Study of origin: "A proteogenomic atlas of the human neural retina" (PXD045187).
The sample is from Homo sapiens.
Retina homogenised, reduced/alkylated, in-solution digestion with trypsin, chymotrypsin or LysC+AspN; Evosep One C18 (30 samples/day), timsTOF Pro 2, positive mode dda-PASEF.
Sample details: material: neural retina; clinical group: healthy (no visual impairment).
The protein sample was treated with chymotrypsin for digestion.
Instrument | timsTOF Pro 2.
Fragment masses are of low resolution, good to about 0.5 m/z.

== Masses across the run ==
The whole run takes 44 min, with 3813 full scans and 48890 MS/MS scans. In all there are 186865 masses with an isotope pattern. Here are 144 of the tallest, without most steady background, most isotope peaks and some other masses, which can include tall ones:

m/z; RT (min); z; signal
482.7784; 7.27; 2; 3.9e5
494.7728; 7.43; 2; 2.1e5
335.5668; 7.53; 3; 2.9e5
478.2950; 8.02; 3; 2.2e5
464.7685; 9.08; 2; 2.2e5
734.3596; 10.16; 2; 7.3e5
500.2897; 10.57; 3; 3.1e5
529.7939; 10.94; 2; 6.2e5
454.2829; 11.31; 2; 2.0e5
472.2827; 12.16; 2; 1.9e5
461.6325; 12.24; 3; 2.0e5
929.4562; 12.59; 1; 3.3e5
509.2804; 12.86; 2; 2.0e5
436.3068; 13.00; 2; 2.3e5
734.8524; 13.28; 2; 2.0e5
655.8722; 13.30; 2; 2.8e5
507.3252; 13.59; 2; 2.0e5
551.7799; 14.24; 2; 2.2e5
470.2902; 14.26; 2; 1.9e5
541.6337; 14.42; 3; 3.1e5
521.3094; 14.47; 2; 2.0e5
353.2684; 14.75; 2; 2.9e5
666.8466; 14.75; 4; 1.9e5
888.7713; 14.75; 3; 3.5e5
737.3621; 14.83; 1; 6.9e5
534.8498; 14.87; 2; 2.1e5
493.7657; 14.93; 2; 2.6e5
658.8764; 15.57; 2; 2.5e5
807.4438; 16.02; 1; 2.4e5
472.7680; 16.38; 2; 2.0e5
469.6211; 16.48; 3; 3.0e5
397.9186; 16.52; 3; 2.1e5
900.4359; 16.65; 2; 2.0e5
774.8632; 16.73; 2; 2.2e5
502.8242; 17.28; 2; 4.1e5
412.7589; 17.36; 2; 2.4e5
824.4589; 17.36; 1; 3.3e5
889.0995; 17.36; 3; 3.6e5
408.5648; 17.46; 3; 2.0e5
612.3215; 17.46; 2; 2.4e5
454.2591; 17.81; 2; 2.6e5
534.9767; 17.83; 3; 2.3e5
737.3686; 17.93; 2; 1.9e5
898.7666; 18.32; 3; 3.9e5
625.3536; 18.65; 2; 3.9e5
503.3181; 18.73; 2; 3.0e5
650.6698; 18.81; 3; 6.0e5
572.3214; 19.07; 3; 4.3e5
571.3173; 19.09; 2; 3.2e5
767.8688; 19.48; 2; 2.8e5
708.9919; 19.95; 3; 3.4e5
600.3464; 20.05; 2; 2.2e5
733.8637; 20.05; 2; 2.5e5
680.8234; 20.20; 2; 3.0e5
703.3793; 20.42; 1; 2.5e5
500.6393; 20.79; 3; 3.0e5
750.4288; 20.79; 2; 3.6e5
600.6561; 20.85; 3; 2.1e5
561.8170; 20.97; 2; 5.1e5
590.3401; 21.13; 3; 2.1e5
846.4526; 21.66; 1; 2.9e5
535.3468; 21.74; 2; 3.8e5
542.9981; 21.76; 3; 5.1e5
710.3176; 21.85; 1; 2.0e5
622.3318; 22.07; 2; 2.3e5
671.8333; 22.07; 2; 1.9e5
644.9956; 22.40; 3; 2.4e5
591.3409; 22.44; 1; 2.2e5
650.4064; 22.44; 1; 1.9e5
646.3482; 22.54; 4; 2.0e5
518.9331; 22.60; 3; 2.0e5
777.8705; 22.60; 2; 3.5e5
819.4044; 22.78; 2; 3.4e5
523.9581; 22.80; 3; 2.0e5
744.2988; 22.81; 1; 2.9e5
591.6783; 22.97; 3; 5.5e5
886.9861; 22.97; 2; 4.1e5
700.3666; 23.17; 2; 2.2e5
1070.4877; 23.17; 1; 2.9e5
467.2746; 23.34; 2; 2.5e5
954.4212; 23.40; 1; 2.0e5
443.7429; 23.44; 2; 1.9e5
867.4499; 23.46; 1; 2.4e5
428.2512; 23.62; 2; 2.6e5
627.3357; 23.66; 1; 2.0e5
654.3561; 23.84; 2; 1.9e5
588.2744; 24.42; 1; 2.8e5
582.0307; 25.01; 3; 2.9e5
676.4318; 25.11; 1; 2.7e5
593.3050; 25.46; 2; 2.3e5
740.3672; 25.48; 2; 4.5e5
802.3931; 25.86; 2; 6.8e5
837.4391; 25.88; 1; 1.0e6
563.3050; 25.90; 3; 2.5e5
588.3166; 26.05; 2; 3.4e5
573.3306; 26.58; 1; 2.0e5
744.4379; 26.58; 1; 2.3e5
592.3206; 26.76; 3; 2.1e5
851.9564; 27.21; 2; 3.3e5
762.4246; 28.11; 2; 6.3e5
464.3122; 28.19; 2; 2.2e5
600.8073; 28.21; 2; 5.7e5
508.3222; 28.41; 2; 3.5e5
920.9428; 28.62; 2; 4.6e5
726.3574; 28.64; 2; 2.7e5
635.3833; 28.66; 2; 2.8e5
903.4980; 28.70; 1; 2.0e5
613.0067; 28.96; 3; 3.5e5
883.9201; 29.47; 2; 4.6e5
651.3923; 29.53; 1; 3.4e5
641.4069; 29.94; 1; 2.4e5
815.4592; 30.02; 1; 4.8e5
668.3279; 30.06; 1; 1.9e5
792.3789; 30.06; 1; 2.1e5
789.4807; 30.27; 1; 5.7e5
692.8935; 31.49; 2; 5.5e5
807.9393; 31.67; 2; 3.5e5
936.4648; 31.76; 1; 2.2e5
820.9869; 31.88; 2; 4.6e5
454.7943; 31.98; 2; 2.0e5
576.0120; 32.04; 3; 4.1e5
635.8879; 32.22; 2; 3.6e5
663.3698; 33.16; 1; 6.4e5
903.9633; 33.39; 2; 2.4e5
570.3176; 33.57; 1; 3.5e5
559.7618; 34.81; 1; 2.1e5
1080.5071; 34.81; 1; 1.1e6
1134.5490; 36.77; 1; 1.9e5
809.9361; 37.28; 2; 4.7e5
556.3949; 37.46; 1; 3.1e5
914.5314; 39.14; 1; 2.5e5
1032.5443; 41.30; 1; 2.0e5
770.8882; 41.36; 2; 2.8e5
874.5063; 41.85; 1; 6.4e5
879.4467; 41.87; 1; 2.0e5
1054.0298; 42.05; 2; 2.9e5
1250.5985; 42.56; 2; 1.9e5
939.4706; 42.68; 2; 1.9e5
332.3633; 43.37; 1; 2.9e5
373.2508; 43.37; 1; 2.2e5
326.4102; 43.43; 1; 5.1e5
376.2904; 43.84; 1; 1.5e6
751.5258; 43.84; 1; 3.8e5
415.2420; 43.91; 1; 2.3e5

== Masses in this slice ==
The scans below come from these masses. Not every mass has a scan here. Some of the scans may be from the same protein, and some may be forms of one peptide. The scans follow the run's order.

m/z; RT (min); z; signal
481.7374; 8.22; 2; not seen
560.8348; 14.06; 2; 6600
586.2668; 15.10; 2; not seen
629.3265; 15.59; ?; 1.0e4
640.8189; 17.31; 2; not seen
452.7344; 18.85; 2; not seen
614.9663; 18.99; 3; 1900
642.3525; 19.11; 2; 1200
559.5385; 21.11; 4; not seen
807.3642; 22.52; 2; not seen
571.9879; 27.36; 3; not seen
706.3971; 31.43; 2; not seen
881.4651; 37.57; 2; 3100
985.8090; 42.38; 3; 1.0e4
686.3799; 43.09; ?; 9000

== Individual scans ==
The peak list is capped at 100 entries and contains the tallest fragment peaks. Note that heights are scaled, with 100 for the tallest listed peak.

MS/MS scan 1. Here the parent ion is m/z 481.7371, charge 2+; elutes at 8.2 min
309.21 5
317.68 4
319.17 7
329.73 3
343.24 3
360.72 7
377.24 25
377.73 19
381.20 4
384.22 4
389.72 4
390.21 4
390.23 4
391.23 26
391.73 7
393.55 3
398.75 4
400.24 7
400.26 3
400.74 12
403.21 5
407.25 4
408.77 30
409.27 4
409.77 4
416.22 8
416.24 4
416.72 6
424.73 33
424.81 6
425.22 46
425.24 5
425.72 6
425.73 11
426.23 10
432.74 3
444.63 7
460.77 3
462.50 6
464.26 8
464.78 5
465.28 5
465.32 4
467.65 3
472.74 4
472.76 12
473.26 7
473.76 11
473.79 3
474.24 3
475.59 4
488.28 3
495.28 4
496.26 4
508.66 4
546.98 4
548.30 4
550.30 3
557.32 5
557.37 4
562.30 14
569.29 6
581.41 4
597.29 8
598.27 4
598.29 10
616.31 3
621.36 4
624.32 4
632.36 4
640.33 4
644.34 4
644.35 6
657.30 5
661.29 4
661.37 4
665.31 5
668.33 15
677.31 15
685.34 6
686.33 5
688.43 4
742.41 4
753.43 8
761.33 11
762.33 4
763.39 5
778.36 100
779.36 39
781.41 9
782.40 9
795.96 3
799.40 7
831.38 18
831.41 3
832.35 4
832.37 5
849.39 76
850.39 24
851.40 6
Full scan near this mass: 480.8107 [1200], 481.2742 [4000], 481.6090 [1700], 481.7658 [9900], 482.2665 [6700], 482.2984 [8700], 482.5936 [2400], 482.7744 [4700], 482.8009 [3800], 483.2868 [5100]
Annotation: 319.17: y2 +HY | 562.30: y4 +SR | 677.31: y5 +D | 778.36: y6 +T | 849.39: y7 +A | 425.22: y7^2 | 488.28: b5 | 644.35: b6 +R | 781.41: b7 +H | 391.23: b7^2 | 761.33: y6-NH3 | 831.38: y7-H2O | 763.39: b7-H2O | 472.76: parent-H2O^2 | 762.33: y6-NH3 iso1 | 779.36: y6 iso1 | 850.39: y7 iso1
Peptide: LATDSRHY
Confidence: fair, 75%
Competing matches: LATDRSHY, speculative, 15%

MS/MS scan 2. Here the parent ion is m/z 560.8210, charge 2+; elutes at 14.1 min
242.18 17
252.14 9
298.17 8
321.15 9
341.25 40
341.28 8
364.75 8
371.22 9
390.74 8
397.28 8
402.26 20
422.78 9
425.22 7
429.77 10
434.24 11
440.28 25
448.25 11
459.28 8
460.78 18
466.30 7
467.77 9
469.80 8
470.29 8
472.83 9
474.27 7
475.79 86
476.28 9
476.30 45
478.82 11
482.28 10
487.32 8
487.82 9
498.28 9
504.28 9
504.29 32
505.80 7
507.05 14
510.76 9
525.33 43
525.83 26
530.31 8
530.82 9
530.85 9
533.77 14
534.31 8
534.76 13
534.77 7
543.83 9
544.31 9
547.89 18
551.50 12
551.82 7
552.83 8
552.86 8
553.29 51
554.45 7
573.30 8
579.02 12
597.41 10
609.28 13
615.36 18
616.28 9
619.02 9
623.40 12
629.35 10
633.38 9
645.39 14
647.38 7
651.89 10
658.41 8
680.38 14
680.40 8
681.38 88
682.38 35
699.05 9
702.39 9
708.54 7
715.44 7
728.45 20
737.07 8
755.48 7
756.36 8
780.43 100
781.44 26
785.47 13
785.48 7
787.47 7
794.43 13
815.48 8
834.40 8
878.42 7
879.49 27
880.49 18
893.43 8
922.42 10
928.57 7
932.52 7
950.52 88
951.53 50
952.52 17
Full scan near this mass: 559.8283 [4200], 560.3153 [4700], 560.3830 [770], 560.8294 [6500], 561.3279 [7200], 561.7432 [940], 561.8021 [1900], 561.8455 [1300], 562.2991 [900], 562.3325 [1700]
Annotation: 425.22: y4 | 553.29: y5 +K | 681.38: y6 +K | 780.43: y7 +V | 390.74: y7^2 | 879.49: y8 +V | 950.52: y9 +A | 475.79: y9^2 | 525.33: y10^2 +V | 242.18: b3 +AVA | 341.25: b4 +V | 440.28: b5 +V | 932.52: y9-H2O | 551.82: parent-H2O^2 | 554.45: y5 iso1 | 682.38: y6 iso1 | 781.44: y7 iso1 | 951.53: y9 iso1
Peptide: AVAVVKKDSGF
Confidence: firm, 99%
Protein: Serotransferrin (TF, P02787)

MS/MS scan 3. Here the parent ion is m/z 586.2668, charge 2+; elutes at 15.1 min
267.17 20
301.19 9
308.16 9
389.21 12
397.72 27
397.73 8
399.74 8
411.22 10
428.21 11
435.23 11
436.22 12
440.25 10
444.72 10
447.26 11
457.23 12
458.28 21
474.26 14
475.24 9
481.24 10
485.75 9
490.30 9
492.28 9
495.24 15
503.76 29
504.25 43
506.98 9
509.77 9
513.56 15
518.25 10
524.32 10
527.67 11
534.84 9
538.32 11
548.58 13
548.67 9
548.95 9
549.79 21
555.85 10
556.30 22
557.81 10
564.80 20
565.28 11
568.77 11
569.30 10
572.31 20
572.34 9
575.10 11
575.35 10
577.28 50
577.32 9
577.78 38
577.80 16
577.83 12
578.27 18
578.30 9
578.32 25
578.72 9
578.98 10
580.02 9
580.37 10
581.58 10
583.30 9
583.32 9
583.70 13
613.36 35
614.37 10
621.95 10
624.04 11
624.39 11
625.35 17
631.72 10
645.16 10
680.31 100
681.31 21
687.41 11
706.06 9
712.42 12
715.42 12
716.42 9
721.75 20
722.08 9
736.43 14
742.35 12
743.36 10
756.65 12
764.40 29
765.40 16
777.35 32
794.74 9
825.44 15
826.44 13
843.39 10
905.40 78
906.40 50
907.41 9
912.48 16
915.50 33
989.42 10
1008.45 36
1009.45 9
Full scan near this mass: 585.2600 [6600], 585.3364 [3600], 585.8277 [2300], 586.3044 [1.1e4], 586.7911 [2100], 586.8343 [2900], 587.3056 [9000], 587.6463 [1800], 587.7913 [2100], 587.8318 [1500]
Annotation: 267.17: y2 +TF | 492.28: y4 +PQ | 1008.45: y9 | 308.16: b3 +YGS | 436.22: b4 +K | 565.28: b5 +E | 680.31: b6 +D | 777.35: b7 +P | 905.40: b8 +Q | 474.26: y4-H2O | 989.42: b9-NH3 | 577.28: parent-H2O^2 | 681.31: b6 iso1 | 906.40: b8 iso1 | 1009.45: y9 iso1
Peptide: YGSKEDPQTF
Confidence: firm, 99%
Protein: Serotransferrin (TF, P02787)

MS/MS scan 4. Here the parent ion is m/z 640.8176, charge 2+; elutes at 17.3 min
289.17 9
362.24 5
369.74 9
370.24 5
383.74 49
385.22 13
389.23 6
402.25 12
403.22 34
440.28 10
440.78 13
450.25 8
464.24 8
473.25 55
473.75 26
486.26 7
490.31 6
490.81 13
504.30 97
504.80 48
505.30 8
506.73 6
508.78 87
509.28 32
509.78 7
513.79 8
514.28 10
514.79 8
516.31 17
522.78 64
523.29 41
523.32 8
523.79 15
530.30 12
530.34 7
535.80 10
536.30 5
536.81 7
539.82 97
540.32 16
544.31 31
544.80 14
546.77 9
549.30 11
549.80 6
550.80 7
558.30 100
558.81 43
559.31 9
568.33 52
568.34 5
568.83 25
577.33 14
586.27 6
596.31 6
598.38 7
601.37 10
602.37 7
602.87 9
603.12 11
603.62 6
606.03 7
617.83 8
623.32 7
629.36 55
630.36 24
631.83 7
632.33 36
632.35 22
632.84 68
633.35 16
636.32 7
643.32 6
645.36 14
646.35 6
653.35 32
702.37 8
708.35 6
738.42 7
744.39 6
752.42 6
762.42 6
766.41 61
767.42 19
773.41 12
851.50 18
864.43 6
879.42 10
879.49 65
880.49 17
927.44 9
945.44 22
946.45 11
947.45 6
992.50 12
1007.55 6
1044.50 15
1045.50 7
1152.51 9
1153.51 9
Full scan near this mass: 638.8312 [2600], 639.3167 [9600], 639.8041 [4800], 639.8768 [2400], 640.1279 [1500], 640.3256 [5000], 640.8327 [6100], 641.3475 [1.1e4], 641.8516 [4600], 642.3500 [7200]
Annotation: 636.32: y7 | 879.49: y9 +KD | 440.28: y9^2 | 992.50: y10 +L | 1152.51: y11 +C[Carbamidomethyl] | 289.17: b2 +KC[Carbamidomethyl] | 402.25: b3 +L | 530.30: b4 +K | 645.36: b5 +D | 702.37: b6 +G | 773.41: b7 +A | 945.44: b9 +GD | 473.25: b9^2 | 1044.50: b10 +V | 522.78: b10^2 | 558.30: b11^2 +A | 490.31: y5-H2O | 385.22: b3-NH3 | 927.44: b9-H2O | 631.83: parent-H2O^2 | 646.35: b5 iso1 | 880.49: y9 iso1 | 946.45: b9 iso1 | 1045.50: b10 iso1
Peptide: KC[Carbamidomethyl]LKDGAGDVAF
Confidence: firm, 99%
Protein: Serotransferrin (TF, P02787)

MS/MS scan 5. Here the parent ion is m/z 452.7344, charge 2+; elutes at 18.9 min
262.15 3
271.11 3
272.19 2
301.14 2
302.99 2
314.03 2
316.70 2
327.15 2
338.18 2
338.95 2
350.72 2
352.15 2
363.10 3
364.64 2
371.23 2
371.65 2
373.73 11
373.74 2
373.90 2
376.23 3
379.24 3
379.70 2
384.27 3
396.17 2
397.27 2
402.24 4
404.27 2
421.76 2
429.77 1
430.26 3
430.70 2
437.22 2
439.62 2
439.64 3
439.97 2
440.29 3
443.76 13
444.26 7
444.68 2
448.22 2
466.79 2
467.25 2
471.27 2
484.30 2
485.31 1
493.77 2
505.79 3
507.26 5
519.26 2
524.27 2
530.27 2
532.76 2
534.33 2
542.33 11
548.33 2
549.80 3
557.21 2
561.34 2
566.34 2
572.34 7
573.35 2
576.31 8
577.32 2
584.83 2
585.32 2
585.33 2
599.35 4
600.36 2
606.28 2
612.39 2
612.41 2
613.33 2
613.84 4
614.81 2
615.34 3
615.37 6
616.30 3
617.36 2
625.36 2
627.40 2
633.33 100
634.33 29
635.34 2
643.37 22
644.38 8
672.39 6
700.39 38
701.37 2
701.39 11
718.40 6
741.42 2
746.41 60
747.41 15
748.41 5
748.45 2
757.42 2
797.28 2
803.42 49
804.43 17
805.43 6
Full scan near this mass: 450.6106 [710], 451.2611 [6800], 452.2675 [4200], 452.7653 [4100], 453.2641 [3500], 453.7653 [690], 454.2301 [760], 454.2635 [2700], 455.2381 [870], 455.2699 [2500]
Annotation: 262.15: y2 +GW | 576.31: y5 +RSA | 633.33: y6 +G | 746.41: y7 +L | 373.73: y7^2 | 803.42: y8 +G | 572.34: b6 | 643.37: b7 +A | 700.39: b8 +G | 443.76: parent-H2O^2 | 573.35: b6 iso1 | 577.32: y5 iso1 | 634.33: y6 iso1 | 644.38: b7 iso1 | 701.37: b8 iso1 | 747.41: y7 iso1 | 804.43: y8 iso1
Peptide: TGLGRSAGW
Confidence: firm, 99%
Protein: Serotransferrin (TF, P02787)

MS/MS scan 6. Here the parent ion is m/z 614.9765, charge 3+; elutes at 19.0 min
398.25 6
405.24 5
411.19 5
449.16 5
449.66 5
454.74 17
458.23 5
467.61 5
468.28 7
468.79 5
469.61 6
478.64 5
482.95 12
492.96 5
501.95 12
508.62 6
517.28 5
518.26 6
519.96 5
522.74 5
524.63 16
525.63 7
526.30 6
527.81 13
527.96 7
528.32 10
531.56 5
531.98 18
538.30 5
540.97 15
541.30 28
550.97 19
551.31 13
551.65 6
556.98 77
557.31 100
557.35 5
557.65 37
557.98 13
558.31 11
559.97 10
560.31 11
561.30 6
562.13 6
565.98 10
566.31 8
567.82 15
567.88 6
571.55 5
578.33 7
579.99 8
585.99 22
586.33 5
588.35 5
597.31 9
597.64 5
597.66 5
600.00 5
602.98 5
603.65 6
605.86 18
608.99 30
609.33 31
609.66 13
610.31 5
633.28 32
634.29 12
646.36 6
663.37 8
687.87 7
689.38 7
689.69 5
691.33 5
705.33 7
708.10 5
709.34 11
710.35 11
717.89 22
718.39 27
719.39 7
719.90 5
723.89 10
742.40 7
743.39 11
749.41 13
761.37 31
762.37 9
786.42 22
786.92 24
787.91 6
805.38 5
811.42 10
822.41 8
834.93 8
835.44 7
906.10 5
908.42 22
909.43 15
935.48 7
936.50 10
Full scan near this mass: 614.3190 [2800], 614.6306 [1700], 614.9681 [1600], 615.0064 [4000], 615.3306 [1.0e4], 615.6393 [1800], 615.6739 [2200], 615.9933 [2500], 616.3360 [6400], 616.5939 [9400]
Annotation: 518.26: y5 | 633.28: y6 +D | 761.37: y7 +K | 908.42: y8 +F | 454.74: y8^2 | 567.82: y10^2 +LL | 717.89: y13^2 +GKD | 786.42: y14^2 +H | 557.31: y15^3 +P | 709.34: b7 | 822.41: b8 +L | 935.48: b9 +L | 605.86: b11^2 +FK | 663.37: b12^2 +D | 743.39: y7-H2O | 609.33: parent-H2O^3 | 634.29: y6 iso1 | 762.37: y7 iso1 | 909.43: y8 iso1
Peptide: SSPHGKDLLFKDSAHGF
Confidence: firm, 99%
Protein: Serotransferrin (TF, P02787)

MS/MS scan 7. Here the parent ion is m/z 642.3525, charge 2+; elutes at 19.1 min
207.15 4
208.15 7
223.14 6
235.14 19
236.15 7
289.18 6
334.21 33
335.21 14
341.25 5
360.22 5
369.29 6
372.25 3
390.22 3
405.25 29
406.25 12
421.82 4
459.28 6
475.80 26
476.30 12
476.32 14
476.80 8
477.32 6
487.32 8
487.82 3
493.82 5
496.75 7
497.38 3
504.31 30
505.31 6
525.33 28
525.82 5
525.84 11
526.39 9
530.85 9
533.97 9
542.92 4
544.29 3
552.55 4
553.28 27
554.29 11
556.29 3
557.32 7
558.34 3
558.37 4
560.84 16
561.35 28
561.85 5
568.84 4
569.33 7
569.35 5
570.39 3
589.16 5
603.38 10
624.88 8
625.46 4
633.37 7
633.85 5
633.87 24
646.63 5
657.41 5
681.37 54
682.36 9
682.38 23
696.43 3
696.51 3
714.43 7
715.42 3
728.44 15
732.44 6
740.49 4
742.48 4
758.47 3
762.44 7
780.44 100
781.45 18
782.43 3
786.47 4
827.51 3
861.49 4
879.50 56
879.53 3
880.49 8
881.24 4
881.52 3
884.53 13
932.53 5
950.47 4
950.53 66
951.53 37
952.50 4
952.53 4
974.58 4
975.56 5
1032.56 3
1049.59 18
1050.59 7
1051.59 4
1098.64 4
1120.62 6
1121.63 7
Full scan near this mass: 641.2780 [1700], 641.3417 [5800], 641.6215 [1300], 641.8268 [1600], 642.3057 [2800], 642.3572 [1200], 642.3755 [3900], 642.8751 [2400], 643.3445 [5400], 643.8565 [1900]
Relative to scan 2, this peptide measures about 163.06 Da heavier. Shared peaks include scan 2's y5, y6, y7, y8, y9, y9^2 and y10^2. Moved by the same mass: that scan's b3 to 405.25 (b4 here), b4 to 504.31 (b5 here), b5 to 603.38 (b6 here).
Annotation: 223.14: y2 +GF | 553.28: y5 +KDS | 681.37: y6 +K | 780.44: y7 +V | 879.50: y8 +V | 950.53: y9 +A | 475.80: y9^2 | 1049.59: y10 +V | 525.33: y10^2 | 1120.62: y11 +A | 560.84: y11^2 | 235.14: b2 +YA | 334.21: b3 +V | 405.25: b4 +A | 504.31: b5 +V | 603.38: b6 +V | 974.58: b9 +KKD | 762.44: y7-H2O | 861.49: y8-H2O | 932.53: y9-H2O | 1032.56: y10-NH3 | 487.32: b5-NH3 | 714.43: b7-NH3 | 207.15: a2 | 476.32: a5 | 505.31: b5 iso1 | 554.29: y5 iso1 | 682.36: y6 iso1 | 715.42: b7-NH3 iso1 | 781.45: y7 iso1 | 951.53: y9 iso1 | 1050.59: y10 iso1
Peptide: YAVAVVKKDSGF
Confidence: firm, 99%
Protein: Serotransferrin (TF, P02787)

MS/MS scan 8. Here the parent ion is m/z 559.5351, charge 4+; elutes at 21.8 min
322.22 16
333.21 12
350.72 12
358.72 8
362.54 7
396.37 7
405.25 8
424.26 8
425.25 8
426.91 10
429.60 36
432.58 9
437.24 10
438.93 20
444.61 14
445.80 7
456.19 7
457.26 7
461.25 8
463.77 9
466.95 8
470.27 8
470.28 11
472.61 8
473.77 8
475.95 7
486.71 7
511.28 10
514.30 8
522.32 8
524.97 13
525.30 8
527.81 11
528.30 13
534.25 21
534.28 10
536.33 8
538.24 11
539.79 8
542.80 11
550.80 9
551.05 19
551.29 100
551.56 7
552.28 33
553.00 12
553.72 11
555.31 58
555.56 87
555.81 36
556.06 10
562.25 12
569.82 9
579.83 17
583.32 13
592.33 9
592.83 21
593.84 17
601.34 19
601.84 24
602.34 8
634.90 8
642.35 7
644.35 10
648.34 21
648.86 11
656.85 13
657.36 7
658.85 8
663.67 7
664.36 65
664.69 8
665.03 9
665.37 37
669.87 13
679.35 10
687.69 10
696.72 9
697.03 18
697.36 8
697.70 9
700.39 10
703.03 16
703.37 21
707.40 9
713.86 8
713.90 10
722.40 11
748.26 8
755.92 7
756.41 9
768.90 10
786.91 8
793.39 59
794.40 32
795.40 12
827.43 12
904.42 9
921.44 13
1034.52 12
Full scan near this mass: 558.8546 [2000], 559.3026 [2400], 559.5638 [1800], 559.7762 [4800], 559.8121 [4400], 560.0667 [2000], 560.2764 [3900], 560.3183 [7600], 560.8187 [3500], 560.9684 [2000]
Annotation: no ion series assigned
Peptide: not identified

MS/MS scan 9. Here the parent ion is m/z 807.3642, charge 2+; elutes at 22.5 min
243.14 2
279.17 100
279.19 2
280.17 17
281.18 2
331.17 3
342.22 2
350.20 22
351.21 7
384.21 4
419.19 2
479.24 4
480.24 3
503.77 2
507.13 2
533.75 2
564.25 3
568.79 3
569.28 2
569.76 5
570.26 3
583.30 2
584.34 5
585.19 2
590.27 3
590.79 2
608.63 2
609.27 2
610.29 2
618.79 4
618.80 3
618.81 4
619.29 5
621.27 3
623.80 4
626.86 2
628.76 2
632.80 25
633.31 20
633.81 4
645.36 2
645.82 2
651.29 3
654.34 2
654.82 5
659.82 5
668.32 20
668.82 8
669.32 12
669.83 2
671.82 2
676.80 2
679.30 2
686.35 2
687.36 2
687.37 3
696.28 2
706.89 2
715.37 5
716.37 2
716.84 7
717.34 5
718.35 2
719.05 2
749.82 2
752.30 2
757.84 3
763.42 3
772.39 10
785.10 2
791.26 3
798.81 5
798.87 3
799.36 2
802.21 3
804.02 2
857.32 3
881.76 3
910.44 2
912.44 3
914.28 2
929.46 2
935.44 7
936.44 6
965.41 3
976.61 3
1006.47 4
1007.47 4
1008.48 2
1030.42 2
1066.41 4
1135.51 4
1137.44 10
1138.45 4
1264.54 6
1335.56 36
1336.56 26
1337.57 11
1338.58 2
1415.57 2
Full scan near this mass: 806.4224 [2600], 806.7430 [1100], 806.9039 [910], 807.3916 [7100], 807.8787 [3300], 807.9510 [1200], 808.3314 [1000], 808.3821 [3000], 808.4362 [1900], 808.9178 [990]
Annotation: 279.17: y2 +PY | 350.20: y3 +A | 479.24: y4 +E | 679.30: y6 +AE | 1030.42: y9 +MGY | 584.34: b6 | 715.37: b7 +M | 772.39: b8 +G | 935.44: b9 +Y | 1006.47: b10 +A | 1135.51: b11 +E | 1264.54: b12 +E | 632.80: b12^2 | 1335.56: b13 +A | 668.32: b13^2 | 590.27: y5-H2O | 687.37: a7 | 351.21: y3 iso1 | 585.19: b6 iso1 | 716.37: b7 iso1 | 936.44: b9 iso1 | 1336.56: b13 iso1
Peptide: VVGDGRMGYAEEAPY
Confidence: firm, 99%
Protein: Protein-L-isoaspartate(D-aspartate) O-methyltransferase (PCMT1, P22061)

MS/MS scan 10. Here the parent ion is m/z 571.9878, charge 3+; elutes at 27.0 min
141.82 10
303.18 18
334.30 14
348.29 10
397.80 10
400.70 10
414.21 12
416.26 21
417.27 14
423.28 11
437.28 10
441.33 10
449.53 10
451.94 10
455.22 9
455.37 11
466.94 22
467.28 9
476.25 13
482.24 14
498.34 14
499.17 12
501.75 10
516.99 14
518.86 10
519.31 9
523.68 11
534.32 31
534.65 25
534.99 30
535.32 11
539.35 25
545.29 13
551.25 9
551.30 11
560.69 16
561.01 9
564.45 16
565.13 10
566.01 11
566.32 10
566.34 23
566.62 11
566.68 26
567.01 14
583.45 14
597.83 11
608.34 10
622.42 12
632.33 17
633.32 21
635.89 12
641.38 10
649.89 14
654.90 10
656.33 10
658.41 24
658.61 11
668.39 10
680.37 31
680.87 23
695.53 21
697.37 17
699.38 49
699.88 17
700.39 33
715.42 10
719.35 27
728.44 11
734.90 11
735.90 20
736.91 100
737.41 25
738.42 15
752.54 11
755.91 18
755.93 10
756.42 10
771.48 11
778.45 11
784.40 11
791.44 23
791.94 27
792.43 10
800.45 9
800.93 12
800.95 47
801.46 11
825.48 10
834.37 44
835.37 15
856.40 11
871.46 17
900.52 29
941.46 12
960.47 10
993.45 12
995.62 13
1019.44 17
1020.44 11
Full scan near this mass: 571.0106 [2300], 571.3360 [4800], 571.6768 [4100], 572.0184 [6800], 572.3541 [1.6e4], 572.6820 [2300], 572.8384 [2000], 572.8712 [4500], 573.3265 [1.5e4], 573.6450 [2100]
Annotation: 303.18: y2 +HF | 416.26: y3 +I | 545.29: y4 +E | 632.33: y5 +S | 719.35: y6 +S | 834.37: y7 +D | 1019.44: y9 +GQ | 567.01: y10^2 +I | 680.37: y12^2 +KV | 736.91: y13^2 +L | 800.95: y14^2 +K | 534.32: y14^3 | 695.53: b6 | 752.54: b7 +G | 995.62: b9 +QD | 498.34: b9^2 | 649.89: b12^2 +SSE | 564.45: b5-H2O | 835.37: y7 iso1 | 1020.44: y9 iso1
Peptide: IKLKVIGQDSSEIHF
Confidence: firm, 99%
Protein: Small ubiquitin-related modifier 1 (SUMO1, P63165)

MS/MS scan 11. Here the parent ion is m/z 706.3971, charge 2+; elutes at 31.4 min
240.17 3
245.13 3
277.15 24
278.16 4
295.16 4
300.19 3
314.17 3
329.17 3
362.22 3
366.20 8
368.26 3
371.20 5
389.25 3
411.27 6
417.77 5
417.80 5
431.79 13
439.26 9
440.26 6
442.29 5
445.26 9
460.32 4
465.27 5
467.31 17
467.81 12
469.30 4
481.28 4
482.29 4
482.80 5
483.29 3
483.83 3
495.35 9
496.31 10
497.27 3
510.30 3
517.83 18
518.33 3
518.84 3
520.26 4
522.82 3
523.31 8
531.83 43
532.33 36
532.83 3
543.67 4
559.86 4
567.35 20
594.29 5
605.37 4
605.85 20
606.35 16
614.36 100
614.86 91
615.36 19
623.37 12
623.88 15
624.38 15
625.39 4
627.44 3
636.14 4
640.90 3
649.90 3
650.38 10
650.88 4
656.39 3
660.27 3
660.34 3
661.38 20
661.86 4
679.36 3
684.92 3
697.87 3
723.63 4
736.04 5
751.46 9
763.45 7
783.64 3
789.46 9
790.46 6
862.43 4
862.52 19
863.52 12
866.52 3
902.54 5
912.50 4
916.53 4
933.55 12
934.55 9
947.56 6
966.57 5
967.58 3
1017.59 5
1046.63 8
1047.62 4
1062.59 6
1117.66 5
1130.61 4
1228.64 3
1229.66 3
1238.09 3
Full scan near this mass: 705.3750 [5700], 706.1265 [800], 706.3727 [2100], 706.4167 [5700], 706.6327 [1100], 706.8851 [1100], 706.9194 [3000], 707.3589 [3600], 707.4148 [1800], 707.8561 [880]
Annotation: 295.16: y2 +EF | 366.20: y3 +A | 465.27: y4 +V | 661.38: y6 +PV | 789.46: y7 +K | 902.54: y8 +L | 1130.61: y10 +NN | 614.36: y11^2 +P | 510.30: b5 | 623.37: b6 +L | 751.46: b7 +K | 947.56: b9 +PV | 1046.63: b10 +V | 1117.66: b11 +A | 623.88: b12^2 +E | 277.15: y2-H2O | 606.35: b6-NH3 | 1228.64: b12-H2O | 1229.66: b12-NH3 | 368.26: a4 | 482.29: a5 | 790.46: y7 iso1 | 1047.62: b10 iso1
Peptide: LAPNNLKPVVAEF
Confidence: firm, 99%
Protein: Serotransferrin (TF, P02787)

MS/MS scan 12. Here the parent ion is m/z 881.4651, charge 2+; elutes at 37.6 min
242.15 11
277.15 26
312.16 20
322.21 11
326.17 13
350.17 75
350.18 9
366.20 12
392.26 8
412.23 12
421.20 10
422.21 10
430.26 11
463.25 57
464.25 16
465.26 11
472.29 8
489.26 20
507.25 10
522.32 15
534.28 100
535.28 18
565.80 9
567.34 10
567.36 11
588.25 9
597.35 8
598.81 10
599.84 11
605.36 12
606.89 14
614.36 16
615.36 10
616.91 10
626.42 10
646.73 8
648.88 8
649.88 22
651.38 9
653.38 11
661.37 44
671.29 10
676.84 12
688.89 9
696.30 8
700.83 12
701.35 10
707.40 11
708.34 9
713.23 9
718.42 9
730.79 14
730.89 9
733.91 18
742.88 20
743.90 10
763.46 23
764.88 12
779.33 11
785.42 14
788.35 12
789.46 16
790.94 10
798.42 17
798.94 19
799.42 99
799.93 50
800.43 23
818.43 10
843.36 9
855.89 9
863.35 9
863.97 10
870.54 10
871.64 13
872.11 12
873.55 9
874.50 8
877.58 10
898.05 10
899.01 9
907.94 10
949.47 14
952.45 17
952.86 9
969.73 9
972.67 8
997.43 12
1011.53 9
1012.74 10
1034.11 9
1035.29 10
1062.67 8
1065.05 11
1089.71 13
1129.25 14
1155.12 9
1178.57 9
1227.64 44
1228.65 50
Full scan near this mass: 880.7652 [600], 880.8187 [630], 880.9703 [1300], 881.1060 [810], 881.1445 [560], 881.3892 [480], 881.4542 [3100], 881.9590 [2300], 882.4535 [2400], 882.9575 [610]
Annotation: 366.20: y3 +AEF | 465.26: y4 +V | 661.37: y6 +PV | 789.46: y7 +K | 1227.64: y11 | 649.88: y12^2 +A | 350.17: b3 +DAY | 463.25: b4 +L | 534.28: b5 +A | 277.15: y2-H2O | 322.21: a3 | 872.11: parent-H2O^2 | 464.25: b4 iso1 | 535.28: b5 iso1
Peptide: DAYLAPNNLKPVVAEF via the M+1 peak
Confidence: firm, 99%
Protein: Serotransferrin (TF, P02787)

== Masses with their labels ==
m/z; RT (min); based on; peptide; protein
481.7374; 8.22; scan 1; LATDSRHY (uncertain); -
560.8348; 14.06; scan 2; AVAVVKKDSGF; TF
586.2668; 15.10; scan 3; YGSKEDPQTF; TF
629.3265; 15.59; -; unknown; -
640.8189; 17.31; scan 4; KC[Carbamidomethyl]LKDGAGDVAF; TF
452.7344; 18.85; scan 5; TGLGRSAGW; TF
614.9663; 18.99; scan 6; SSPHGKDLLFKDSAHGF; TF
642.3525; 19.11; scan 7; YAVAVVKKDSGF; TF
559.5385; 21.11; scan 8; unknown; -
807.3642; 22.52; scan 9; VVGDGRMGYAEEAPY; PCMT1
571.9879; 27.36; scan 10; IKLKVIGQDSSEIHF; SUMO1
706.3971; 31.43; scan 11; LAPNNLKPVVAEF; TF
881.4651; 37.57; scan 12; DAYLAPNNLKPVVAEF via the M+1 peak; TF
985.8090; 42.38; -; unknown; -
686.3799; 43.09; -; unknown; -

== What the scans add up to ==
- Scans 2, 3, 4, 5, 6, 7, 11 and 12: 8 peptides of Serotransferrin (TF, P02787). These scans cover residues 88-113, 115-126, 139-147, 212-223 and 305-321 of its 698 residues.